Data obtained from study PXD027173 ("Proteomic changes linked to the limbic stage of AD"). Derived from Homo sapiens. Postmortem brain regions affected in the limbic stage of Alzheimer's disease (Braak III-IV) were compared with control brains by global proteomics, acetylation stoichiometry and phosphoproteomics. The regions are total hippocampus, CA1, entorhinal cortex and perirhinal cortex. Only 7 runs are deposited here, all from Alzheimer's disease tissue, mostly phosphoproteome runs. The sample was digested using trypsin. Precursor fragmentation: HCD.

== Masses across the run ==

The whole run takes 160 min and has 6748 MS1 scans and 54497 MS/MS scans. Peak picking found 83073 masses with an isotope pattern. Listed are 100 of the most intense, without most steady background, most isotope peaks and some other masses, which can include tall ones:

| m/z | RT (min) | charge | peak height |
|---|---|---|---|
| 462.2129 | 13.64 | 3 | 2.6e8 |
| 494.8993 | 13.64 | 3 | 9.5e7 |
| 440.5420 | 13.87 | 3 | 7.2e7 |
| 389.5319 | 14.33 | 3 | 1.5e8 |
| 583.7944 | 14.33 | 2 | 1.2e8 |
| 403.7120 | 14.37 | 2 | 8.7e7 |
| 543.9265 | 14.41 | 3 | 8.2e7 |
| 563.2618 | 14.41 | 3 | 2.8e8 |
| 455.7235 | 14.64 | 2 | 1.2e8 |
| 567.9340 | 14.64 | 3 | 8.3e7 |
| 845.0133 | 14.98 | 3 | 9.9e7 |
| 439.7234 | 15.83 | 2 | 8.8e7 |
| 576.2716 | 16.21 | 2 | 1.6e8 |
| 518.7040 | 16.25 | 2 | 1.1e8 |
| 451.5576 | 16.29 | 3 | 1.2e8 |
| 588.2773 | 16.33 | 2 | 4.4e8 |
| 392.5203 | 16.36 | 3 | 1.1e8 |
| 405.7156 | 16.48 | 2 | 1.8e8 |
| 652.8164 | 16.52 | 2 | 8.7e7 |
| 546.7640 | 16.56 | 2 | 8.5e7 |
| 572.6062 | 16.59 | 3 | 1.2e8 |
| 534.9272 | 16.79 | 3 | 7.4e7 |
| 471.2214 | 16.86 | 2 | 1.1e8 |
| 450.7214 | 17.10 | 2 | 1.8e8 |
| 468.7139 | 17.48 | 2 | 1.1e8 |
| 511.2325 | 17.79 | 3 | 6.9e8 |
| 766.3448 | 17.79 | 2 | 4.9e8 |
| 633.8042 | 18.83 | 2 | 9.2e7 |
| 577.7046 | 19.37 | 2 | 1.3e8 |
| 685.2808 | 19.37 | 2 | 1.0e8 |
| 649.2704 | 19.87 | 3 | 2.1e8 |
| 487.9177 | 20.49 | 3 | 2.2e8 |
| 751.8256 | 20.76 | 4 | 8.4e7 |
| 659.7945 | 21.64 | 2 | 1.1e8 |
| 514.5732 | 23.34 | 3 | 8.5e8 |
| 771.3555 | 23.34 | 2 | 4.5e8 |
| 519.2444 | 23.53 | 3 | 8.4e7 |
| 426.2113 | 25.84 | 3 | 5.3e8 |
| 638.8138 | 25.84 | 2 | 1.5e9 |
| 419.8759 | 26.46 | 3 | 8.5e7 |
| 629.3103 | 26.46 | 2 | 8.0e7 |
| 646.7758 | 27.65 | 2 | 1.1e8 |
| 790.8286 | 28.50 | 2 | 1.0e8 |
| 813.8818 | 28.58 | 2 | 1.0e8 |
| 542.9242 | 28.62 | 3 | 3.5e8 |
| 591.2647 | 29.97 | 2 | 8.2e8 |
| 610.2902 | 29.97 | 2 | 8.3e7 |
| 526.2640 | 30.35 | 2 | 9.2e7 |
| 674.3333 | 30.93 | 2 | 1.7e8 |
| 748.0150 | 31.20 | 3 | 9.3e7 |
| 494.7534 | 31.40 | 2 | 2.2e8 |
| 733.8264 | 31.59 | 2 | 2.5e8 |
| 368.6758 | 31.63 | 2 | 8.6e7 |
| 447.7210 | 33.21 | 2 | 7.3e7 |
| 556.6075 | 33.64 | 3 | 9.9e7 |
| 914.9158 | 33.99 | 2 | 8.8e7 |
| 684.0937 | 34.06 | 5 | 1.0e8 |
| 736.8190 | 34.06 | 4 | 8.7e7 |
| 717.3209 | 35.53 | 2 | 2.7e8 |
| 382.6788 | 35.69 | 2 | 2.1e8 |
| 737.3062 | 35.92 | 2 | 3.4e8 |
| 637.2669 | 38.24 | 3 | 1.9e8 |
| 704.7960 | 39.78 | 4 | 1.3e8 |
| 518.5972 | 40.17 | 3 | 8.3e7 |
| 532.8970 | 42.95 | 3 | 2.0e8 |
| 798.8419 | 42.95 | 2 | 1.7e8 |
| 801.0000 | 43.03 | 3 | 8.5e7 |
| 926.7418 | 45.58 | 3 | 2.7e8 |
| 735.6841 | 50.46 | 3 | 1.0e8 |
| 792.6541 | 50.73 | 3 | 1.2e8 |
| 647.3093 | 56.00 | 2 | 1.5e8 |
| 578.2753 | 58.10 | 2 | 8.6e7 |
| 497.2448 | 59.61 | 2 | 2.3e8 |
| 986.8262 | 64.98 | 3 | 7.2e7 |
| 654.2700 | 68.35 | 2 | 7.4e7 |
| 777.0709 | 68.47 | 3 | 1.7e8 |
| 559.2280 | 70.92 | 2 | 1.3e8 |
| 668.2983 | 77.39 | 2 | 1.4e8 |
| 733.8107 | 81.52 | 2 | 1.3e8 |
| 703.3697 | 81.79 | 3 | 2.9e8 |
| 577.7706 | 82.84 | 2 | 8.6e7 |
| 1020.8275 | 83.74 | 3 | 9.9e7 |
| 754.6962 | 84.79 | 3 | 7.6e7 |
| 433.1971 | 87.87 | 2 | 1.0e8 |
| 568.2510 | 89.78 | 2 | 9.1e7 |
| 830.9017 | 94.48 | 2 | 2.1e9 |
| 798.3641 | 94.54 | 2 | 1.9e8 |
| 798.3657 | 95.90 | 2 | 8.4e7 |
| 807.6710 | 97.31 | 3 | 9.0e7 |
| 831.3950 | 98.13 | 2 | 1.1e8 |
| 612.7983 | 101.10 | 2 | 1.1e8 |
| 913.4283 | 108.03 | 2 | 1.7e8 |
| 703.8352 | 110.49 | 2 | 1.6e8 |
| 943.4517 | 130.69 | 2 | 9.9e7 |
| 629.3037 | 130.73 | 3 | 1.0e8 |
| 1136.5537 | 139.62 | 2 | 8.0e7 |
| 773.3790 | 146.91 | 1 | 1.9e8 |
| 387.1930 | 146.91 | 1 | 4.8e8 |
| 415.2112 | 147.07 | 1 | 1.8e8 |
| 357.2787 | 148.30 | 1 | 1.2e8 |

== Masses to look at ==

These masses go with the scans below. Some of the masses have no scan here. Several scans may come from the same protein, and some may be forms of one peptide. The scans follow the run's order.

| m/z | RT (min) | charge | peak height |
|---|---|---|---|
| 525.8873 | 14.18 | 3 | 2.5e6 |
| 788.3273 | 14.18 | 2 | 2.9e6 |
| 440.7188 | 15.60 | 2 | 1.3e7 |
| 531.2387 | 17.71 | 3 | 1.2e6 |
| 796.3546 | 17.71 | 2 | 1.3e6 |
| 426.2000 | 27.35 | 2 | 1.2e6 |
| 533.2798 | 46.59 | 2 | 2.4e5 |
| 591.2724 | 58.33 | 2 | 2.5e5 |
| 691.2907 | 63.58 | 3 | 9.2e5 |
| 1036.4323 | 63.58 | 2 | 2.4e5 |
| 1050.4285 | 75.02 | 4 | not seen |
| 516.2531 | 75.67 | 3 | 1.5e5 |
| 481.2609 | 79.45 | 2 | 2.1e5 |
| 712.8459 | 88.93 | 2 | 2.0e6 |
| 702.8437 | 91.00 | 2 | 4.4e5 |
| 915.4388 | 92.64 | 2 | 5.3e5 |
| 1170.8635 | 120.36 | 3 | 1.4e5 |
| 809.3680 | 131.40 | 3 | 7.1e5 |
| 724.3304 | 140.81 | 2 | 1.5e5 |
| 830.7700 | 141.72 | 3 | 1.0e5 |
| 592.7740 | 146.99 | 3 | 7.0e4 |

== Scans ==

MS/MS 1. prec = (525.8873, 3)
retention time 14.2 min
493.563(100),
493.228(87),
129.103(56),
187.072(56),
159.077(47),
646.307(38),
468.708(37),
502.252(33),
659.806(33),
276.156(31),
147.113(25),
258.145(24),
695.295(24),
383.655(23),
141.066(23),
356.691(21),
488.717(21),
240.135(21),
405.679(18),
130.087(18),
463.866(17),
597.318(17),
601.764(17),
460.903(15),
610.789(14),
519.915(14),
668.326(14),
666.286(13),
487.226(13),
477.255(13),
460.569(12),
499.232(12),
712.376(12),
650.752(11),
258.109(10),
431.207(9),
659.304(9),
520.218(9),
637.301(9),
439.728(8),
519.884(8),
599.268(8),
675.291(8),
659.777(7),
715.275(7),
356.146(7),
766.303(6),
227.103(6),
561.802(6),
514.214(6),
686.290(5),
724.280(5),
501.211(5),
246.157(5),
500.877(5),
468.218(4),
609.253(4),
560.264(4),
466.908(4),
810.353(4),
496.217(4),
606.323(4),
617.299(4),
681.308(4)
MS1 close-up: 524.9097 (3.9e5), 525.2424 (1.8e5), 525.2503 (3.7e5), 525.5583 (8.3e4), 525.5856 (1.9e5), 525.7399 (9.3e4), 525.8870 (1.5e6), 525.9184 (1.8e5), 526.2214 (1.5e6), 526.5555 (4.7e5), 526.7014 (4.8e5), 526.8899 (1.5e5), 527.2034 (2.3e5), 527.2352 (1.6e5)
Match: GEATKRS[Phospho]PS[Phospho]PEEK
Match probability: 0.99
Fragment annotation:
| m/z | ion |
|---|---|
| 147.113 | y1 |
| 276.156 | y2 |
| 502.252 | y4 |
| 766.303 | y6 |
| 383.655 | y6²⁺ |
| 609.253 | y9²⁺ |
| 659.777 | y10²⁺ |
| 695.295 | y11²⁺ |
| 463.866 | y11³⁺ |
| 187.072 | b2 |
| 258.109 | b3 |
| 810.353 | b7 |
| 405.679 | b7²⁺ |
| 650.752 | b11²⁺ |
| 715.275 | b12²⁺ |
| 129.103 | y1-H2O |
| 130.087 | y1-NH3 |
| 258.145 | y2-H2O |
| 668.326 | y6-H3PO4 |
| 496.217 | y8-H3PO4²⁺ |
| 560.264 | y9-H3PO4²⁺ |
| 610.789 | y10-H3PO4²⁺ |
| 646.307 | y11-H3PO4²⁺ |
| 686.290 | y11-H2O²⁺ |
| 712.376 | b7-H3PO4 |
| 356.691 | b7-H3PO4²⁺ |
| 488.717 | b9-H3PO4²⁺ |
| 601.764 | b11-H3PO4²⁺ |
| 666.286 | b12-H3PO4²⁺ |
| 159.077 | a2 |
| 493.228 | precursor-H3PO4³⁺ |
| 519.884 | precursor-H2O³⁺ |
| 227.103 | internal-PE |
| 356.146 | internal-PEE |
| 493.563 | precursor-H3PO4³⁺ M+1 |
| 520.218 | precursor-H2O³⁺ M+1 |

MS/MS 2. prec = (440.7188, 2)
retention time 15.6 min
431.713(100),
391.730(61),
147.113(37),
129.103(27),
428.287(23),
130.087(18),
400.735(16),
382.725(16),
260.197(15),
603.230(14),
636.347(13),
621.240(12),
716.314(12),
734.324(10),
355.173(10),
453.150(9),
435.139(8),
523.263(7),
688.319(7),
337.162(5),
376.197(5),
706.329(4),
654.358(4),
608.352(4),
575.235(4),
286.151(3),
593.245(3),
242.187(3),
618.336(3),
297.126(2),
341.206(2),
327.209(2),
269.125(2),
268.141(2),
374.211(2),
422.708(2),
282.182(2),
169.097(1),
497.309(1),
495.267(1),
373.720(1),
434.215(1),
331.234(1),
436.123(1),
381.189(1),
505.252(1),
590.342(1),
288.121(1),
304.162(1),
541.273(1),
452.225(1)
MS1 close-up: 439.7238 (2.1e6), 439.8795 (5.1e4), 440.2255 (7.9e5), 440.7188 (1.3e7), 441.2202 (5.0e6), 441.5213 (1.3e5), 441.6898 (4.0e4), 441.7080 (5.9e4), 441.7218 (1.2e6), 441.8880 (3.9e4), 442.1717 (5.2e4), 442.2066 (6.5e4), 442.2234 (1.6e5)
Match: ERS[Phospho]PALK
Match probability: 0.99
Fragment annotation:
| m/z | ion |
|---|---|
| 147.113 | y1 |
| 260.197 | y2 |
| 331.234 | y3 |
| 428.287 | y4 |
| 376.197 | y6²⁺ |
| 286.151 | b2 |
| 453.150 | b3 |
| 621.240 | b5 |
| 734.324 | b6 |
| 129.103 | y1-H2O |
| 130.087 | y1-NH3 |
| 242.187 | y2-H2O |
| 497.309 | y5-H3PO4 |
| 327.209 | y6-H3PO4²⁺ |
| 268.141 | b2-H2O |
| 269.125 | b2-NH3 |
| 355.173 | b3-H3PO4 |
| 435.139 | b3-H2O |
| 436.123 | b3-NH3 |
| 452.225 | b4-H3PO4 |
| 523.263 | b5-H3PO4 |
| 603.230 | b5-H2O |
| 636.347 | b6-H3PO4 |
| 716.314 | b6-H2O |
| 593.245 | a5 |
| 706.329 | a6 |
| 391.730 | precursor-H3PO4²⁺ |
| 431.713 | precursor-H2O²⁺ |
| 169.097 | internal-PA |
| 282.182 | internal-PAL |

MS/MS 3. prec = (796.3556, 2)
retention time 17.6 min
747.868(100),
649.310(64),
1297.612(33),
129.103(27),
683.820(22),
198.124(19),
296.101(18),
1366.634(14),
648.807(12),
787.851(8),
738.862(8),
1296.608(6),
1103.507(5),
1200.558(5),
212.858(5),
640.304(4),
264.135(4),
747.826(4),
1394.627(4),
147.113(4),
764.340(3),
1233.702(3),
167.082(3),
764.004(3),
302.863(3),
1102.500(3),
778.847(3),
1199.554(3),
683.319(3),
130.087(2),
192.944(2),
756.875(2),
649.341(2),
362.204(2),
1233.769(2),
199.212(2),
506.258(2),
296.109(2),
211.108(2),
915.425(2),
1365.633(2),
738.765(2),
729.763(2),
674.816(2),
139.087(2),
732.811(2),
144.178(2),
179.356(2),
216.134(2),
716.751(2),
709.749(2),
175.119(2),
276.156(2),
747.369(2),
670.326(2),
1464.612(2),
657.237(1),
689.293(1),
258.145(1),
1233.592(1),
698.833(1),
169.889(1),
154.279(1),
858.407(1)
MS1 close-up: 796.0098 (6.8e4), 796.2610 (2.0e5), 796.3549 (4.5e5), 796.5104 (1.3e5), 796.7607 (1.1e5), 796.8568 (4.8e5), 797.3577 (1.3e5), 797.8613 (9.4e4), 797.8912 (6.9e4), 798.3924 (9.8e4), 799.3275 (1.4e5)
Match: KS[Phospho]PPSTGSTYGSSQK
Match probability: 0.99
Fragment annotation:
| m/z | ion |
|---|---|
| 147.113 | y1 |
| 362.204 | y3 |
| 506.258 | y5 |
| 1102.500 | y11 |
| 1199.554 | y12 |
| 1296.608 | y13 |
| 648.807 | y13²⁺ |
| 296.101 | b2 |
| 129.103 | y1-H2O |
| 130.087 | y1-NH3 |
| 258.145 | y2-NH3 |
| 1365.633 | y14-H3PO4 |
| 683.319 | y14-H3PO4²⁺ |
| 198.124 | b2-H3PO4 |
| 747.369 | precursor-H3PO4²⁺ |

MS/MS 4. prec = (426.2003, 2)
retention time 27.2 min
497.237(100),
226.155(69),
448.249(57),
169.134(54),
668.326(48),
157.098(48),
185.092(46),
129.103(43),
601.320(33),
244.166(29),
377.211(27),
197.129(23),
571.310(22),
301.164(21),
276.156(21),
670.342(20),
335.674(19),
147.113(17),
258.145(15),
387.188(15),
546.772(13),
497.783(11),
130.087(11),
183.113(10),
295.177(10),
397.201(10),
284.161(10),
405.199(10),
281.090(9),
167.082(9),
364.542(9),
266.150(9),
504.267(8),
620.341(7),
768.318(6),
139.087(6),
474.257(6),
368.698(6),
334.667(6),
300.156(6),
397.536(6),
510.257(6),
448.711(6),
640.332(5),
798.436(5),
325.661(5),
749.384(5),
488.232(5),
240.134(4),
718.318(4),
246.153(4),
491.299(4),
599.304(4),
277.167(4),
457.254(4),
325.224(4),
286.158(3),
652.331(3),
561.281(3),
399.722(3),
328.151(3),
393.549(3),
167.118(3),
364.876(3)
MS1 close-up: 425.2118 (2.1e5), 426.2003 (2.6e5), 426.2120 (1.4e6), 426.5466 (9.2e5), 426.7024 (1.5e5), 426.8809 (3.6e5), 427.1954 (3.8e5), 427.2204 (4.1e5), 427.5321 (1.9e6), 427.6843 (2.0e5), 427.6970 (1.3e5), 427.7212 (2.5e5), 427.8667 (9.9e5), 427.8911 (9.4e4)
Match: LS[Phospho]PTEPK
Match probability: 0.60
Could also be: LS[Phospho]TPEPK - 0.20; other - 0.20
The fragments do not clearly separate these candidates.
Fragment annotation (first sequence):
| m/z | ion |
|---|---|
| 147.113 | y1 |
| 244.166 | y2 |
| 474.257 | y4 |
| 571.310 | y5 |
| 286.158 | y5²⁺ |
| 281.090 | b2 |
| 129.103 | y1-H2O |
| 130.087 | y1-NH3 |
| 226.155 | y2-H2O |
| 640.332 | y6-H3PO4 |
| 183.113 | b2-H3PO4 |
| 510.257 | b5-H3PO4 |
| 377.211 | precursor-H3PO4²⁺ |

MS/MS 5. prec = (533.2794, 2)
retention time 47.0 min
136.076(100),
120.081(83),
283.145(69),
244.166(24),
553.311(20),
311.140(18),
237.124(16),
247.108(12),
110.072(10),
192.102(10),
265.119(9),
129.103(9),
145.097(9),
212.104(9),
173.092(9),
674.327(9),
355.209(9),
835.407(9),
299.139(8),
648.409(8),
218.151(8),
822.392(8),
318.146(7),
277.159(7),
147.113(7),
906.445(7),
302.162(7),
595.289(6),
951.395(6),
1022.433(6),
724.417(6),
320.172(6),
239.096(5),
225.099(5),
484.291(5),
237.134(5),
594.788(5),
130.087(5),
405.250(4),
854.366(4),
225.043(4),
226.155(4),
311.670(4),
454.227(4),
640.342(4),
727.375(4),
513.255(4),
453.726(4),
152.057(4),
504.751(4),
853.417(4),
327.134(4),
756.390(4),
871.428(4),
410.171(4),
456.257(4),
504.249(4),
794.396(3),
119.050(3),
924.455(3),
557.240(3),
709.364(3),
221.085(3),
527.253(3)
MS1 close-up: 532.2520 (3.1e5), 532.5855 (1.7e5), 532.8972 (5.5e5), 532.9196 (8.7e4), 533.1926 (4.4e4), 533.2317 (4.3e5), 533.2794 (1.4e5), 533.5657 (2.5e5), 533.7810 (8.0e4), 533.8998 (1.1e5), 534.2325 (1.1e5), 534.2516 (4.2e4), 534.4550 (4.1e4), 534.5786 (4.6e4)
Match: HVT[Phospho]PPPIPK
Match probability: 0.70
Could also be: other - 0.30
Fragment annotation:
| m/z | ion |
|---|---|
| 147.113 | y1 |
| 244.166 | y2 |
| 648.409 | y6 |
| 237.134 | b2 |
| 822.392 | b7 |
| 129.103 | y1-H2O |
| 130.087 | y1-NH3 |
| 226.155 | y2-H2O |
| 320.172 | b3-H3PO4 |
| 724.417 | b7-H3PO4 |
| 794.396 | a7 |
| 484.291 | precursor-H3PO4²⁺ |
| 110.072 | imm(H) |

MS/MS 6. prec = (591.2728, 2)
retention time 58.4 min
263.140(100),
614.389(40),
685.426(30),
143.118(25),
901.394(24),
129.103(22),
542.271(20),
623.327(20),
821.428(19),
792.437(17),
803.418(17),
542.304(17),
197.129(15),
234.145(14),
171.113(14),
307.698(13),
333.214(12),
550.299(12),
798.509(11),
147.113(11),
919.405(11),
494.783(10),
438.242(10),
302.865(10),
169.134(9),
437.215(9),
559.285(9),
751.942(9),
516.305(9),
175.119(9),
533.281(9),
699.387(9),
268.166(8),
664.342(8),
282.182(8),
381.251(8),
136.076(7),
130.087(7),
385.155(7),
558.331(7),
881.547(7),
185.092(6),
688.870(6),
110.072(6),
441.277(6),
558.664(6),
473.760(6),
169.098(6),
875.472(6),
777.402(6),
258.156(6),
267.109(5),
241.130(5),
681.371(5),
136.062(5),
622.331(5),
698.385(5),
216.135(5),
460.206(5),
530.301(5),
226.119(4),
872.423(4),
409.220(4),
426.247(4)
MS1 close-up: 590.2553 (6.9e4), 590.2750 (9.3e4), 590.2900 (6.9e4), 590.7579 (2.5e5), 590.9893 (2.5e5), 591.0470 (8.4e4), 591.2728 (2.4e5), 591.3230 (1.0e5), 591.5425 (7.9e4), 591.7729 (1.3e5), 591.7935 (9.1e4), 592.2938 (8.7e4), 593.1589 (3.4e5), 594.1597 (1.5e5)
Match: TRPAS[Phospho]QPTPF
Match probability: 0.60
Could also be: TRPASQPT[Phospho]PF - 0.10; other - 0.30
The doubt is over which residue is modified.
Fragment annotation (first sequence):
| m/z | ion |
|---|---|
| 263.140 | y2 |
| 258.156 | b2 |
| 426.247 | b4 |
| 919.405 | b8 |
| 460.206 | b8²⁺ |
| 241.130 | b2-NH3 |
| 409.220 | b4-NH3 |
| 623.327 | b6-H3PO4 |
| 821.428 | b8-H3PO4 |
| 901.394 | b8-H2O |

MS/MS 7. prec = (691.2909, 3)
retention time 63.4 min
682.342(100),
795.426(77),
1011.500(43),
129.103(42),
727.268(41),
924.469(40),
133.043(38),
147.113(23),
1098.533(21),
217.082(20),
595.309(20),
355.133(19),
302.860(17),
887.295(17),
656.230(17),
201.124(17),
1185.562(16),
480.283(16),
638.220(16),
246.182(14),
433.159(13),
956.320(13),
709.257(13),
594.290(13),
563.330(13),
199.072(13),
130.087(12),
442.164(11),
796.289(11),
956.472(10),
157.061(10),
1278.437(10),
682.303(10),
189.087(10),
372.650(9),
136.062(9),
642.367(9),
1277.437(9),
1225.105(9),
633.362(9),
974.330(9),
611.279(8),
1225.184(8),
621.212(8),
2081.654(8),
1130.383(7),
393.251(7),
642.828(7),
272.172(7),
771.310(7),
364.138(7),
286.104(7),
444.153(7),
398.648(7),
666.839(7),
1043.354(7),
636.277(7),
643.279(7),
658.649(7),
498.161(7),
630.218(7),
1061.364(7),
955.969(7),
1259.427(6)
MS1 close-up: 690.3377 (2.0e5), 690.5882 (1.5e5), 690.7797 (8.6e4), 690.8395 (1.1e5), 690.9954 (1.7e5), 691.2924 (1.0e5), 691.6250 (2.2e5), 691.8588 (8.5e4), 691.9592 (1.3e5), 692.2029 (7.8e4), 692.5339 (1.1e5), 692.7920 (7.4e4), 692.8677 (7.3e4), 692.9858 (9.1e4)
Match: KS[Phospho]SDASAC[Carbamidomethyl]SSSEISDSFVK
Match probability: 0.50
Could also be: KSS[Phospho]DASAC[Carbamidomethyl]SSSEISDSFVK - 0.45
The doubt is over which residue is modified.
Fragment annotation (first sequence):
| m/z | ion |
|---|---|
| 147.113 | y1 |
| 246.182 | y2 |
| 393.251 | y3 |
| 480.283 | y4 |
| 595.309 | y5 |
| 682.342 | y6 |
| 795.426 | y7 |
| 924.469 | y8 |
| 1011.500 | y9 |
| 1098.533 | y10 |
| 1185.562 | y11 |
| 498.161 | b4 |
| 656.230 | b6 |
| 727.268 | b7 |
| 364.138 | b7²⁺ |
| 887.295 | b8 |
| 444.153 | b8²⁺ |
| 974.330 | b9 |
| 1061.364 | b10 |
| 1277.437 | b12 |
| 129.103 | y1-H2O |
| 130.087 | y1-NH3 |
| 638.220 | b6-H2O |
| 709.257 | b7-H2O |
| 956.320 | b9-H2O |
| 1043.354 | b10-H2O |
| 1130.383 | b11-H2O |
| 1259.427 | b12-H2O |
| 630.218 | b12-H2O²⁺ |
| 189.087 | internal-SE-CO |
| 199.072 | internal-SE-H2O |
| 201.124 | internal-IS |
| 217.082 | internal-SE |
| 133.043 | imm(C(cam)) |
| 1278.437 | b12 M+1 |

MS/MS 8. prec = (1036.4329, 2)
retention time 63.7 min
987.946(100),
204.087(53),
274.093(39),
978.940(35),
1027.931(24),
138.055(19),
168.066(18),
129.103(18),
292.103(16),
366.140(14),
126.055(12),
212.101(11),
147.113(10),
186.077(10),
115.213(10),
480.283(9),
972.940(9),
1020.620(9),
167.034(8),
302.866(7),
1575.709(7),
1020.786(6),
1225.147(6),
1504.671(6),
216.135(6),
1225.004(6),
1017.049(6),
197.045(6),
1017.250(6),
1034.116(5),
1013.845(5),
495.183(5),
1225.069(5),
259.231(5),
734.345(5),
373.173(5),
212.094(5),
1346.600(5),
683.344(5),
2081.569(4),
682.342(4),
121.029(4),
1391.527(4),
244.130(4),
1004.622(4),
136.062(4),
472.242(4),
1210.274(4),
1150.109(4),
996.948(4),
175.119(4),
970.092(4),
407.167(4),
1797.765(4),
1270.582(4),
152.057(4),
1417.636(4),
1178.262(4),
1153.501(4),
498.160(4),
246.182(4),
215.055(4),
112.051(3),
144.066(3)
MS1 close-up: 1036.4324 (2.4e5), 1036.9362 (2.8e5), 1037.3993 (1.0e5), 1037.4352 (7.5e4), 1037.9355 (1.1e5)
Match: KSS[Phospho]DASAC[Carbamidomethyl]SSSEISDSFVK
Match probability: 0.35
Could also be: KSSDASAC[Carbamidomethyl]SSS[Phospho]EISDSFVK - 0.20; KSSDASAC[Carbamidomethyl]SS[Phospho]SEISDSFVK - 0.10; KSSDASAC[Carbamidomethyl]S[Phospho]SSEISDSFVK - 0.10; other - 0.25
The doubt is over which residue is modified.
Fragment annotation (first sequence):
| m/z | ion |
|---|---|
| 147.113 | y1 |
| 246.182 | y2 |
| 480.283 | y4 |
| 682.342 | y6 |
| 216.135 | b2 |
| 498.160 | b4 |
| 129.103 | y1-H2O |

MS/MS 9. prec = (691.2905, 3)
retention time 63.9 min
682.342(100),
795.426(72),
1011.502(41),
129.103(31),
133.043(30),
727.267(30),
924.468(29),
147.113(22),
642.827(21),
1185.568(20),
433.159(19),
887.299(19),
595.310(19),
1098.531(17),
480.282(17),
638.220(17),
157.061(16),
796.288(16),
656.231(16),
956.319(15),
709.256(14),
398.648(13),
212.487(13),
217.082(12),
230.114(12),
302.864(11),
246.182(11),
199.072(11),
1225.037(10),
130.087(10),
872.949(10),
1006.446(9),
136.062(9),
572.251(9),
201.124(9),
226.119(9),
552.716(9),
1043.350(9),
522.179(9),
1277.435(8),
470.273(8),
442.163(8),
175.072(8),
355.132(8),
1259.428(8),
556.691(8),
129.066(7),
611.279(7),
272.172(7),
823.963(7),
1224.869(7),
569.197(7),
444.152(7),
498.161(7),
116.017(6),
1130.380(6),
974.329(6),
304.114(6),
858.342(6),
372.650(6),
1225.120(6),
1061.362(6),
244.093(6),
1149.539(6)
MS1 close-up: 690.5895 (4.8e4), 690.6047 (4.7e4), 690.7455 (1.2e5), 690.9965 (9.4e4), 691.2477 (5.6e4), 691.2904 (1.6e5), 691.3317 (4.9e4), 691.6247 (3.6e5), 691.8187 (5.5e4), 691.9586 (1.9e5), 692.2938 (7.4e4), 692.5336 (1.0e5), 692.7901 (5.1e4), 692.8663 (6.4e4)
Match: KS[Phospho]SDASAC[Carbamidomethyl]SSSEISDSFVK
Match probability: 0.60
Could also be: KSS[Phospho]DASAC[Carbamidomethyl]SSSEISDSFVK - 0.35
The doubt is over which residue is modified.
Fragment annotation (first sequence):
| m/z | ion |
|---|---|
| 147.113 | y1 |
| 246.182 | y2 |
| 480.282 | y4 |
| 595.310 | y5 |
| 682.342 | y6 |
| 795.426 | y7 |
| 924.468 | y8 |
| 1011.502 | y9 |
| 1098.531 | y10 |
| 1185.568 | y11 |
| 498.161 | b4 |
| 569.197 | b5 |
| 656.231 | b6 |
| 727.267 | b7 |
| 887.299 | b8 |
| 444.152 | b8²⁺ |
| 974.329 | b9 |
| 1061.362 | b10 |
| 1277.435 | b12 |
| 129.103 | y1-H2O |
| 130.087 | y1-NH3 |
| 638.220 | b6-H2O |
| 709.256 | b7-H2O |
| 956.319 | b9-H2O |
| 1043.350 | b10-H2O |
| 522.179 | b10-H2O²⁺ |
| 1130.380 | b11-H2O |
| 1259.428 | b12-H2O |
| 157.061 | internal-SS-H2O |
| 175.072 | internal-SS |
| 199.072 | internal-SE-H2O |
| 201.124 | internal-IS |
| 217.082 | internal-SE |
| 230.114 | internal-ASA |
| 304.114 | internal-SSE |
| 133.043 | imm(C(cam)) |

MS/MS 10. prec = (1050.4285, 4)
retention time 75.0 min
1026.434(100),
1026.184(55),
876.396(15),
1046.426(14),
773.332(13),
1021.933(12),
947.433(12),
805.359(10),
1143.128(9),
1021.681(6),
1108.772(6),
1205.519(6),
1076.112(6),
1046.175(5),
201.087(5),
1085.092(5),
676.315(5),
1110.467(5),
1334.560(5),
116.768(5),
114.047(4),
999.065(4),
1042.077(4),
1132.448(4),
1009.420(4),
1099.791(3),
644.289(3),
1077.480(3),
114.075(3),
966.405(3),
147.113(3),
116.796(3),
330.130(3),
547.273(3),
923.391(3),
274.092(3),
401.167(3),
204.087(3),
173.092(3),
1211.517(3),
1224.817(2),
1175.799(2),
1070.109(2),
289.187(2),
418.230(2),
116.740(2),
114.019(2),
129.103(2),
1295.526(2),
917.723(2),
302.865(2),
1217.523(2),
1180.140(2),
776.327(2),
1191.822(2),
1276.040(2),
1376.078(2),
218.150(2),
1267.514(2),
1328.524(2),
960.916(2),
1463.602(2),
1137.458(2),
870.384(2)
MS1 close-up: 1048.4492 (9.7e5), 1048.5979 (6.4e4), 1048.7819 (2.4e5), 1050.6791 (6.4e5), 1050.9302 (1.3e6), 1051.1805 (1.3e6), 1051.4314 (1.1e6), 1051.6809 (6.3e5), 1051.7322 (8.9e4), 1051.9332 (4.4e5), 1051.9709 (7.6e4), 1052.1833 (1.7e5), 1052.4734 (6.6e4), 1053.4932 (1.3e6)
Match: unidentified

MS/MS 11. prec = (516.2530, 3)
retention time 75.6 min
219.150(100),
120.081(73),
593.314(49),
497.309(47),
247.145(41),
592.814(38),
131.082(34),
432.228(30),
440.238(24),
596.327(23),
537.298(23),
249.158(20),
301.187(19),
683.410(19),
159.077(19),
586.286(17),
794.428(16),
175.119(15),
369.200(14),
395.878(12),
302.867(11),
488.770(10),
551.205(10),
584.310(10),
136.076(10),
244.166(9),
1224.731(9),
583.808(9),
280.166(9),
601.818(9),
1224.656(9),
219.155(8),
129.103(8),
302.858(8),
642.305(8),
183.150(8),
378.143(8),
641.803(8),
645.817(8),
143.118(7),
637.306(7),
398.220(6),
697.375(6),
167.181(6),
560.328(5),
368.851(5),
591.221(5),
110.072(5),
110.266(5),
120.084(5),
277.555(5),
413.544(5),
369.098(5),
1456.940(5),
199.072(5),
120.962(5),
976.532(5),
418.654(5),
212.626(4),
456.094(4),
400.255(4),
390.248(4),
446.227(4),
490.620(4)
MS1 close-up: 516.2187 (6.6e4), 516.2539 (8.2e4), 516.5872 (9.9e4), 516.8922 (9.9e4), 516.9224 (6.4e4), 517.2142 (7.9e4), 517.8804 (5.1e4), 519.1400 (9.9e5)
Match: FVEPLS[Phospho]PTGVAGHR
Match probability: 0.99
Fragment annotation:
| m/z | ion |
|---|---|
| 175.119 | y1 |
| 369.200 | y3 |
| 440.238 | y4 |
| 596.327 | y6 |
| 697.375 | y7 |
| 794.428 | y8 |
| 586.286 | y11²⁺ |
| 247.145 | b2 |
| 432.228 | y9-H3PO4²⁺ |
| 976.532 | y10-H3PO4 |
| 488.770 | y10-H3PO4²⁺ |
| 537.298 | y11-H3PO4²⁺ |
| 601.818 | y12-H3PO4²⁺ |
| 641.803 | y12-H2O²⁺ |
| 219.150 | a2 |
| 131.082 | internal-TG-CO |
| 159.077 | internal-TG |
| 378.143 | internal-PLS[Phospho] |
| 110.072 | imm(H) |
| 120.081 | imm(F) |
| 642.305 | y12-H2O²⁺ M+1 |

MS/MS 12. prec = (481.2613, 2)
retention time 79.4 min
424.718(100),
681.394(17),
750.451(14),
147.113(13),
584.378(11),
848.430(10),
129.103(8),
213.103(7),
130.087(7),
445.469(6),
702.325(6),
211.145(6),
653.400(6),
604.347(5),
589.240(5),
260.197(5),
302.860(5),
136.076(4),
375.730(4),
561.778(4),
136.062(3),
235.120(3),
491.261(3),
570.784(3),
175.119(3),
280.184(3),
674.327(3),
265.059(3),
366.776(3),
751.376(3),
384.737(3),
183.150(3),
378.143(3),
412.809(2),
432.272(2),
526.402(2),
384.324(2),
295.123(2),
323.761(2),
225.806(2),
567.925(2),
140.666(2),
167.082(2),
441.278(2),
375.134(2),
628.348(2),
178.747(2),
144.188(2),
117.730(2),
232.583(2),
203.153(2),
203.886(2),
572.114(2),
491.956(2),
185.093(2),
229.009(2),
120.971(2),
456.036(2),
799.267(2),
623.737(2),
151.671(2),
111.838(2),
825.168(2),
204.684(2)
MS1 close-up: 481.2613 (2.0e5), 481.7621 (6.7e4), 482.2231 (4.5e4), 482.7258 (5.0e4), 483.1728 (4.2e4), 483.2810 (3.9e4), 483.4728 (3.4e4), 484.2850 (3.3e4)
Match: IPS[Phospho]PNILK
Match probability: 0.99
Fragment annotation:
| m/z | ion |
|---|---|
| 147.113 | y1 |
| 260.197 | y2 |
| 584.378 | y5 |
| 751.376 | y6 |
| 848.430 | y7 |
| 424.718 | y7²⁺ |
| 211.145 | b2 |
| 378.143 | b3 |
| 589.240 | b5 |
| 702.325 | b6 |
| 129.103 | y1-H2O |
| 130.087 | y1-NH3 |
| 653.400 | y6-H3PO4 |
| 750.451 | y7-H3PO4 |
| 375.730 | y7-H3PO4²⁺ |
| 491.261 | b5-H3PO4 |
| 604.347 | b6-H3PO4 |
| 183.150 | a2 |
| 674.327 | a6 |
| 432.272 | precursor-H3PO4²⁺ |
| 265.059 | internal-PS[Phospho] |

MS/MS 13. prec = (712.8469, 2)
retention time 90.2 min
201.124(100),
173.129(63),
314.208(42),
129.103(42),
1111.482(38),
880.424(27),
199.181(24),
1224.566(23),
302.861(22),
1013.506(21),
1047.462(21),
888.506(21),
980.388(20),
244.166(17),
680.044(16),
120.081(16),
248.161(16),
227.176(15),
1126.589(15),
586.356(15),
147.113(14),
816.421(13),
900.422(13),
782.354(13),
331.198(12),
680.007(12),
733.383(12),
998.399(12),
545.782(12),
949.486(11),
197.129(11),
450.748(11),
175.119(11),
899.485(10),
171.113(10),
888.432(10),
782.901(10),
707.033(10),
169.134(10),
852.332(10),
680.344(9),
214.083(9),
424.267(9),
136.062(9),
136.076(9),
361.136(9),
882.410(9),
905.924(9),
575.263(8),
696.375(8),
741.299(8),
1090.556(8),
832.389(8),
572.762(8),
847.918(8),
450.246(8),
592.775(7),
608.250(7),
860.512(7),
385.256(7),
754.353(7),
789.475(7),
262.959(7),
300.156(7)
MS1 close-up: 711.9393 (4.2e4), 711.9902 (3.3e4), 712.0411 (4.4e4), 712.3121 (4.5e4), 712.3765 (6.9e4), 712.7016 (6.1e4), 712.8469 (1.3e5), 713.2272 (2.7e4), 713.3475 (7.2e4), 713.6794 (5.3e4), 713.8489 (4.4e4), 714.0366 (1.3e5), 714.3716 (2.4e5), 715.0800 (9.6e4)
Match: TVIIEQS[Phospho]WGSPK
Match probability: 0.85
Could also be: TVIIEQSWGS[Phospho]PK - 0.15
The doubt is over which residue is modified.
Fragment annotation (first sequence):
| m/z | ion |
|---|---|
| 147.113 | y1 |
| 244.166 | y2 |
| 331.198 | y3 |
| 741.299 | y6 |
| 998.399 | y8 |
| 1111.482 | y9 |
| 1224.566 | y10 |
| 201.124 | b2 |
| 314.208 | b3 |
| 129.103 | y1-H2O |
| 852.332 | y7-NH3 |
| 900.422 | y8-H3PO4 |
| 980.388 | y8-H2O |
| 1013.506 | y9-H3PO4 |
| 1126.589 | y10-H3PO4 |
| 173.129 | a2 |
| 199.181 | internal-II-CO |
| 227.176 | internal-II |

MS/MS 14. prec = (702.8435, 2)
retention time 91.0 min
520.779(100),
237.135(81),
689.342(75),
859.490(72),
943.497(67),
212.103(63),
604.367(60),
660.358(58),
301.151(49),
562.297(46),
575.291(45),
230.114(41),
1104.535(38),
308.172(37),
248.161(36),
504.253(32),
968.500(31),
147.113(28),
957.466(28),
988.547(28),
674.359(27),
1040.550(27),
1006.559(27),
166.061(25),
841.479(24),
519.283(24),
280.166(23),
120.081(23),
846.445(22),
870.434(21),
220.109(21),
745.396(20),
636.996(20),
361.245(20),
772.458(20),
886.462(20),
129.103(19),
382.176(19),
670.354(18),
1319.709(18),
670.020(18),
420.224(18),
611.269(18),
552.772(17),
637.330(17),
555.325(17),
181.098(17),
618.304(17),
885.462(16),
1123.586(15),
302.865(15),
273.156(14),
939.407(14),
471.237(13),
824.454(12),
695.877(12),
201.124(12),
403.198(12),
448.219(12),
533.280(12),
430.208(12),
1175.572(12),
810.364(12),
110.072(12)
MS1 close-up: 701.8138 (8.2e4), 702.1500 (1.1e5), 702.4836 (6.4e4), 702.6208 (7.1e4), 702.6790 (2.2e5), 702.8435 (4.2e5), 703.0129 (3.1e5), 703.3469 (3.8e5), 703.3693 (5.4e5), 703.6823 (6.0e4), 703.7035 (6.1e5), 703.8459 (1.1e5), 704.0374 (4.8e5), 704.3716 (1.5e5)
Match: ASAAFSS[Phospho]VGSVITK
Match probability: 0.98
Fragment annotation:
| m/z | ion |
|---|---|
| 147.113 | y1 |
| 248.161 | y2 |
| 361.245 | y3 |
| 604.367 | y6 |
| 870.434 | y8 |
| 957.466 | y9 |
| 1104.535 | y10 |
| 552.772 | y10²⁺ |
| 1175.572 | y11 |
| 230.114 | b3 |
| 301.151 | b4 |
| 448.219 | b5 |
| 129.103 | y1-H2O |
| 772.458 | y8-H3PO4 |
| 859.490 | y9-H3PO4 |
| 1006.559 | y10-H3PO4 |
| 212.103 | b3-H2O |
| 430.208 | b5-H2O |
| 273.156 | a4 |
| 420.224 | a5 |
| 120.081 | imm(F) |

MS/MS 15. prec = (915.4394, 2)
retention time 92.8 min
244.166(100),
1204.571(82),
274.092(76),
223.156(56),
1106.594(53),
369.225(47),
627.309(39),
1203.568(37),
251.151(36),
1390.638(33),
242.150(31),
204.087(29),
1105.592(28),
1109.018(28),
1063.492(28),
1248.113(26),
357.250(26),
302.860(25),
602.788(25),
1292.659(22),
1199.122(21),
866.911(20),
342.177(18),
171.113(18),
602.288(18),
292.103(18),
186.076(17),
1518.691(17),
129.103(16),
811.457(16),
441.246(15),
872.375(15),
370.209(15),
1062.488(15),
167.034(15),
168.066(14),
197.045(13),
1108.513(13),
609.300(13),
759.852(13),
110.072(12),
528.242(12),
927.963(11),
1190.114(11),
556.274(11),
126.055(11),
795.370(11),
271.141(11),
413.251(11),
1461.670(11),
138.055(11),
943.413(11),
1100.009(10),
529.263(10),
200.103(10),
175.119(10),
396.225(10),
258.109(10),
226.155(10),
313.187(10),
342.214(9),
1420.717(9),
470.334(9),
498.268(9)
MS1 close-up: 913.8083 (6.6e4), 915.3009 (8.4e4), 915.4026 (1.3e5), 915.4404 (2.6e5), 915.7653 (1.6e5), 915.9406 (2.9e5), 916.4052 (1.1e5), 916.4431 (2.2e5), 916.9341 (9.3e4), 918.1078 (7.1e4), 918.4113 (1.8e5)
Match: VAAAGAGEPQS[Phospho]PDELLPK
Match probability: 0.99
Fragment annotation:
| m/z | ion |
|---|---|
| 244.166 | y2 |
| 357.250 | y3 |
| 470.334 | y4 |
| 811.457 | y7 |
| 1203.568 | y10 |
| 602.288 | y10²⁺ |
| 171.113 | b2 |
| 242.150 | b3 |
| 313.187 | b4 |
| 370.209 | b5 |
| 441.246 | b6 |
| 498.268 | b7 |
| 627.309 | b8 |
| 129.103 | y1-H2O |
| 226.155 | y2-H2O |
| 1105.592 | y10-H3PO4 |
| 609.300 | b8-H2O |
| 342.214 | a5 |
| 413.251 | a6 |
| 200.103 | internal-AAG |
| 258.109 | internal-AGE |
| 271.141 | internal-AAAG |
| 602.788 | y10²⁺ M+1 |

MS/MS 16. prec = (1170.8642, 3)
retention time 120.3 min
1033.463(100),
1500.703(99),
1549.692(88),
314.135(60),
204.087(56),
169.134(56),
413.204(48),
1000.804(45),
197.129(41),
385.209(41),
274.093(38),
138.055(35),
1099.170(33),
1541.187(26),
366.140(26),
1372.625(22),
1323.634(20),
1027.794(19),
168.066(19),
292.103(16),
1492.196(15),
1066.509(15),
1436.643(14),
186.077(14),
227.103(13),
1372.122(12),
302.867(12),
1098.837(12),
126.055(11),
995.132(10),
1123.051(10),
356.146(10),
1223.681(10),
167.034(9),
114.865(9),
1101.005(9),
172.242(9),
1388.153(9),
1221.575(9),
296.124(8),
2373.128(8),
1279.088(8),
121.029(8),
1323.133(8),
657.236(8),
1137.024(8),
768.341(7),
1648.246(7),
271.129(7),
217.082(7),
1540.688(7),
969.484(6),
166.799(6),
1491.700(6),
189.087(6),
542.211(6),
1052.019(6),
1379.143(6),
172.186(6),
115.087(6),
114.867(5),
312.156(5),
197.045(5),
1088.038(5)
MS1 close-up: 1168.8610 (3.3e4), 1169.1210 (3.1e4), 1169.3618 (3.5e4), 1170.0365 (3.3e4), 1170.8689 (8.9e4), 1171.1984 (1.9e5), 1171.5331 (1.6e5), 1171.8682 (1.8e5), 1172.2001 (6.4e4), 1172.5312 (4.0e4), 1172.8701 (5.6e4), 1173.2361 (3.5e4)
Match: TDPVPEEGEDVAATISATETLS[Phospho]EEEQEELRR
Match probability: 0.30
Could also be: TDPVPEEGEDVAATIS[Phospho]ATETLSEEEQEELRR - 0.20; TDPVPEEGEDVAATISATET[Phospho]LSEEEQEELRR - 0.15; TDPVPEEGEDVAATISAT[Phospho]ETLSEEEQEELRR - 0.10; other - 0.25
The doubt is over which residue is modified.
Fragment annotation (first sequence):
| m/z | ion |
|---|---|
| 1101.005 | y18²⁺ |
| 1221.575 | y21²⁺ |
| 1279.088 | y22²⁺ |
| 1372.122 | y24²⁺ |
| 1436.643 | y25²⁺ |
| 1549.692 | y27²⁺ |
| 1098.837 | y29³⁺ |
| 217.082 | b2 |
| 314.135 | b3 |
| 413.204 | b4 |
| 768.341 | b7 |
| 1052.019 | y18-H3PO4²⁺ |
| 1123.051 | y20-H3PO4²⁺ |
| 1323.133 | y24-H3PO4²⁺ |
| 1540.688 | y27-H2O²⁺ |
| 1541.187 | y27-NH3²⁺ |
| 296.124 | b3-H2O |
| 189.087 | a2 |
| 385.209 | a4 |
| 312.156 | internal-DPV |
| 356.146 | internal-PEE |
| 542.211 | internal-PEEGE |
| 657.236 | internal-PEEGED |
| 1099.170 | y29³⁺ M+1 |
| 1323.634 | y24-H3PO4²⁺ M+1 |
| 1372.625 | y24²⁺ M+1 |

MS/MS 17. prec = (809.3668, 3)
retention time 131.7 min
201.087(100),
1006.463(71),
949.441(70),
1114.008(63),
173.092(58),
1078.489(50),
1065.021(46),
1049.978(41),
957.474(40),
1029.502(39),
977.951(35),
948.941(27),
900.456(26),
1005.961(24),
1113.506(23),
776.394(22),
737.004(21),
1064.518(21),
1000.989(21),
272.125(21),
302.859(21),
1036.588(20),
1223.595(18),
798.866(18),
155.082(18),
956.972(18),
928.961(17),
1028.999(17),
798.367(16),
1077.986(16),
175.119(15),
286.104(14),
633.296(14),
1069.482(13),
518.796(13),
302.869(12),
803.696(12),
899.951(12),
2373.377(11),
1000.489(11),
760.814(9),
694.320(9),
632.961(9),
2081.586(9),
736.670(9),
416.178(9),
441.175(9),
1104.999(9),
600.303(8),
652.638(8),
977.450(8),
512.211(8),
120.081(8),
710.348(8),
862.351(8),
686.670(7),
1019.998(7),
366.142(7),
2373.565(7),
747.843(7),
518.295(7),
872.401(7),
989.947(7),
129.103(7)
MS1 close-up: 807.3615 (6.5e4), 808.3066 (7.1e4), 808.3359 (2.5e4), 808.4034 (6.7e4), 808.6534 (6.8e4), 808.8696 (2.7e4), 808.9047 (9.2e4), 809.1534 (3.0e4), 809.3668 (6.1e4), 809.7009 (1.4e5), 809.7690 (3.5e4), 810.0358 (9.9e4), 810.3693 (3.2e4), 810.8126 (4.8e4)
Match: AEAGSGGPGFTFTFRS[Phospho]PEEVFR
Match probability: 0.80
Could also be: AEAGSGGPGFTFT[Phospho]FRSPEEVFR - 0.05
The doubt is over which residue is modified.
Fragment annotation (first sequence):
| m/z | ion |
|---|---|
| 175.119 | y1 |
| 776.394 | y6 |
| 747.843 | y11²⁺ |
| 798.367 | y12²⁺ |
| 948.941 | y15²⁺ |
| 977.450 | y16²⁺ |
| 1005.961 | y17²⁺ |
| 1077.986 | y19²⁺ |
| 1113.506 | y20²⁺ |
| 201.087 | b2 |
| 272.125 | b3 |
| 416.178 | b5 |
| 899.951 | y15-H3PO4²⁺ |
| 956.972 | y17-H3PO4²⁺ |
| 1000.489 | y18-H3PO4²⁺ |
| 1028.999 | y19-H3PO4²⁺ |
| 1069.482 | y19-NH3²⁺ |
| 1064.518 | y20-H3PO4²⁺ |
| 1104.999 | y20-NH3²⁺ |
| 512.211 | b7-H2O |
| 173.092 | a2 |
| 803.696 | precursor-NH3³⁺ |
| 120.081 | imm(F) |
| 798.866 | y12²⁺ M+1 |
| 900.456 | y15-H3PO4²⁺ M+1 |
| 957.474 | y17-H3PO4²⁺ M+1 |
| 1000.989 | y18-H3PO4²⁺ M+1 |
| 1029.502 | y19-H3PO4²⁺ M+1 |
| 1065.021 | y20-H3PO4²⁺ M+1 |

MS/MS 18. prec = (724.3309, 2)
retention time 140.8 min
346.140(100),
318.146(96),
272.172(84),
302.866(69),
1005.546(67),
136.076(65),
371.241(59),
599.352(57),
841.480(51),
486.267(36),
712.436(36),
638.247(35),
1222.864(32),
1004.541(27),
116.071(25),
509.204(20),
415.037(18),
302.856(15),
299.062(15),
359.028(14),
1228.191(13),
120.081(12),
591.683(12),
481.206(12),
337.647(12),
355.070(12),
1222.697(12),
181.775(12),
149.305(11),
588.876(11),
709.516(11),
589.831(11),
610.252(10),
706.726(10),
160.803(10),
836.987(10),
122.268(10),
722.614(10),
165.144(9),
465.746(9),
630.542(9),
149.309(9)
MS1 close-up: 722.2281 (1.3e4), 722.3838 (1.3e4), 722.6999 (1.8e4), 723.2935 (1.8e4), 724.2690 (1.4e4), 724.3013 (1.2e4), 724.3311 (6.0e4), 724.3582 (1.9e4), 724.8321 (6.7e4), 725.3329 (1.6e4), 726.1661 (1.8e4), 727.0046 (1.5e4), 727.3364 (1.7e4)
Match: [Acetyl]-AS[Phospho]YYEILDVPR
Match probability: 0.99
Fragment annotation:
| m/z | ion |
|---|---|
| 272.172 | y2 |
| 371.241 | y3 |
| 486.267 | y4 |
| 599.352 | y5 |
| 712.436 | y6 |
| 841.480 | y7 |
| 1004.541 | y8 |
| 346.140 | b3-H3PO4 |
| 509.204 | b4-H3PO4 |
| 638.247 | b5-H3PO4 |
| 136.076 | imm(Y) |

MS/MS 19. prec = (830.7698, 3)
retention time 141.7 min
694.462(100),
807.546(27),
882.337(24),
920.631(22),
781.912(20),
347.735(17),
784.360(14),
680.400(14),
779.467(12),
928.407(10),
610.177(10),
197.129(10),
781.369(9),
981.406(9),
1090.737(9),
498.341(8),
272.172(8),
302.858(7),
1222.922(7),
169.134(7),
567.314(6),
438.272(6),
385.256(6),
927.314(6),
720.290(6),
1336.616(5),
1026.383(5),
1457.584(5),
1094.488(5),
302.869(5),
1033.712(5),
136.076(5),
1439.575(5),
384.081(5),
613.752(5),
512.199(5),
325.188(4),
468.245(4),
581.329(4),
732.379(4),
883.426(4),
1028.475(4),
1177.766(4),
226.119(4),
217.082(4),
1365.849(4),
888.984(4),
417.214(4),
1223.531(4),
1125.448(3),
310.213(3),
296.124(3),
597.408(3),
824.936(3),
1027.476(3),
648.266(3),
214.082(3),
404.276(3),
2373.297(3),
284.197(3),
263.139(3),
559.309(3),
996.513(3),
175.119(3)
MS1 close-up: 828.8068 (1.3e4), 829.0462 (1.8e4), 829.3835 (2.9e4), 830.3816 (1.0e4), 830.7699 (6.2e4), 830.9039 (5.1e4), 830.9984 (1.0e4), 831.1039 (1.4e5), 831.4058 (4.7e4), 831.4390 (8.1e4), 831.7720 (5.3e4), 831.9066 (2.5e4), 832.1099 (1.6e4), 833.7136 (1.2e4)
Match: SES[Phospho]PEPGYVVTSSGLLLPVLLPR
Match probability: 0.95
Fragment annotation:
| m/z | ion |
|---|---|
| 175.119 | y1 |
| 272.172 | y2 |
| 385.256 | y3 |
| 498.341 | y4 |
| 597.408 | y5 |
| 694.462 | y6 |
| 347.735 | y6²⁺ |
| 807.546 | y7 |
| 404.276 | y7²⁺ |
| 920.631 | y8 |
| 1033.712 | y9 |
| 1090.737 | y10 |
| 1177.766 | y11 |
| 1365.849 | y13 |
| 217.082 | b2 |
| 384.081 | b3 |
| 610.177 | b5 |
| 927.314 | b8 |
| 1026.383 | b9 |
| 1125.448 | b10 |
| 1457.584 | b14 |
| 512.199 | b5-H3PO4 |
| 928.407 | b9-H3PO4 |
| 1027.476 | b10-H3PO4 |
| 1439.575 | b14-H2O |
| 169.134 | internal-PV-CO |
| 197.129 | internal-PV |
| 263.139 | internal-YV |
| 284.197 | internal-GLL |
| 310.213 | internal-LPV |
| 417.214 | internal-PGYV |
| 136.076 | imm(Y) |
| 1028.475 | b10-H3PO4 M+1 |

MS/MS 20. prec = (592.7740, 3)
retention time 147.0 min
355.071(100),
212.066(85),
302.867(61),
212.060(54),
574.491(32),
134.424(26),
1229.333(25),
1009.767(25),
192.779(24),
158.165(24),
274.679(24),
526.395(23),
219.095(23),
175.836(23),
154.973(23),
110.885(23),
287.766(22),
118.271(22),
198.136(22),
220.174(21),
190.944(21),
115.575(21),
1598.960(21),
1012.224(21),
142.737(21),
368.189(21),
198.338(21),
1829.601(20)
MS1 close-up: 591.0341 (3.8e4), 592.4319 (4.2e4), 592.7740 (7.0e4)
Match: no confident match

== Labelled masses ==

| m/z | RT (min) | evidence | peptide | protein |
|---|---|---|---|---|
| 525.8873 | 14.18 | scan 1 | GEATKRS[Phospho]PS[Phospho]PEEK | DNAJB2 |
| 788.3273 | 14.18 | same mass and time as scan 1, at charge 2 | GEATKRS[Phospho]PS[Phospho]PEEK | DNAJB2 |
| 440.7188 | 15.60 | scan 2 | ERS[Phospho]PALK | THRAP3 |
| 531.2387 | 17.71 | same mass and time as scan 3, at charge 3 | KS[Phospho]PPSTGSTYGSSQK | THRAP3 |
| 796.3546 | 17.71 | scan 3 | KS[Phospho]PPSTGSTYGSSQK | THRAP3 |
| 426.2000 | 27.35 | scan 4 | LS[Phospho]PTEPK (uncertain) | SCAMP3, if the peptide is right |
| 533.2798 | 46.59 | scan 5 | HVT[Phospho]PPPIPK (uncertain) | NECAP1, if the peptide is right |
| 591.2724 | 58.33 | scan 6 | TRPAS[Phospho]QPTPF (uncertain) | CAMSAP1, if the peptide is right |
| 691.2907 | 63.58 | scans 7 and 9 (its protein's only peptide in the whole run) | KS[Phospho]SDASAC[Carbamidomethyl]SSSEISDSFVK (site uncertain) | PRKACB (rests on one peptide) |
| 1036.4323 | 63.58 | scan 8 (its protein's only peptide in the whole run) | KSS[Phospho]DASAC[Carbamidomethyl]SSSEISDSFVK (only a guess) | PRKACB, if the peptide is right (rests on one peptide) |
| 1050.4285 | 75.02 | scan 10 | unassigned | - |
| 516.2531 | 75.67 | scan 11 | FVEPLS[Phospho]PTGVAGHR | CAMSAP1 |
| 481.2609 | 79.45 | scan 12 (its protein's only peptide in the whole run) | IPS[Phospho]PNILK | ZNF318 (rests on one peptide) |
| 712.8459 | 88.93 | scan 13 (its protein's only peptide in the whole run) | TVIIEQS[Phospho]WGSPK (site uncertain) | HSPD1 (rests on one peptide) |
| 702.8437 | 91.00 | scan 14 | ASAAFSS[Phospho]VGSVITK | TPD52 (or a close relative) |
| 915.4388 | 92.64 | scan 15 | VAAAGAGEPQS[Phospho]PDELLPK | TOMM22 |
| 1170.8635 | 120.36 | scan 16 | TDPVPEEGEDVAATISATETLS[Phospho]EEEQEELRR (only a guess) | TPD52 (or a close relative), if the peptide is right |
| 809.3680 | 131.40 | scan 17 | AEAGSGGPGFTFTFRS[Phospho]PEEVFR (site uncertain) | DNAJB2 |
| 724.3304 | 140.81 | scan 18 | [Acetyl]-AS[Phospho]YYEILDVPR | DNAJB2 |
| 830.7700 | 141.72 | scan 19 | SES[Phospho]PEPGYVVTSSGLLLPVLLPR | ALS2 |
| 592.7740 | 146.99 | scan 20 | unassigned | - |

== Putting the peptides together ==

- Scans 1, 17 and 18: 3 peptides of DnaJ homolog subfamily B member 2 (DNAJB2, P25686). These scans cover residues 2-12, 83-104 and 305-317 of its 324 residues.
- Scans 2 and 3: 2 peptides of Thyroid hormone receptor-associated protein 3 (THRAP3, Q9Y2W1). These scans cover residues 246-252 and 319-333 of its 955 residues.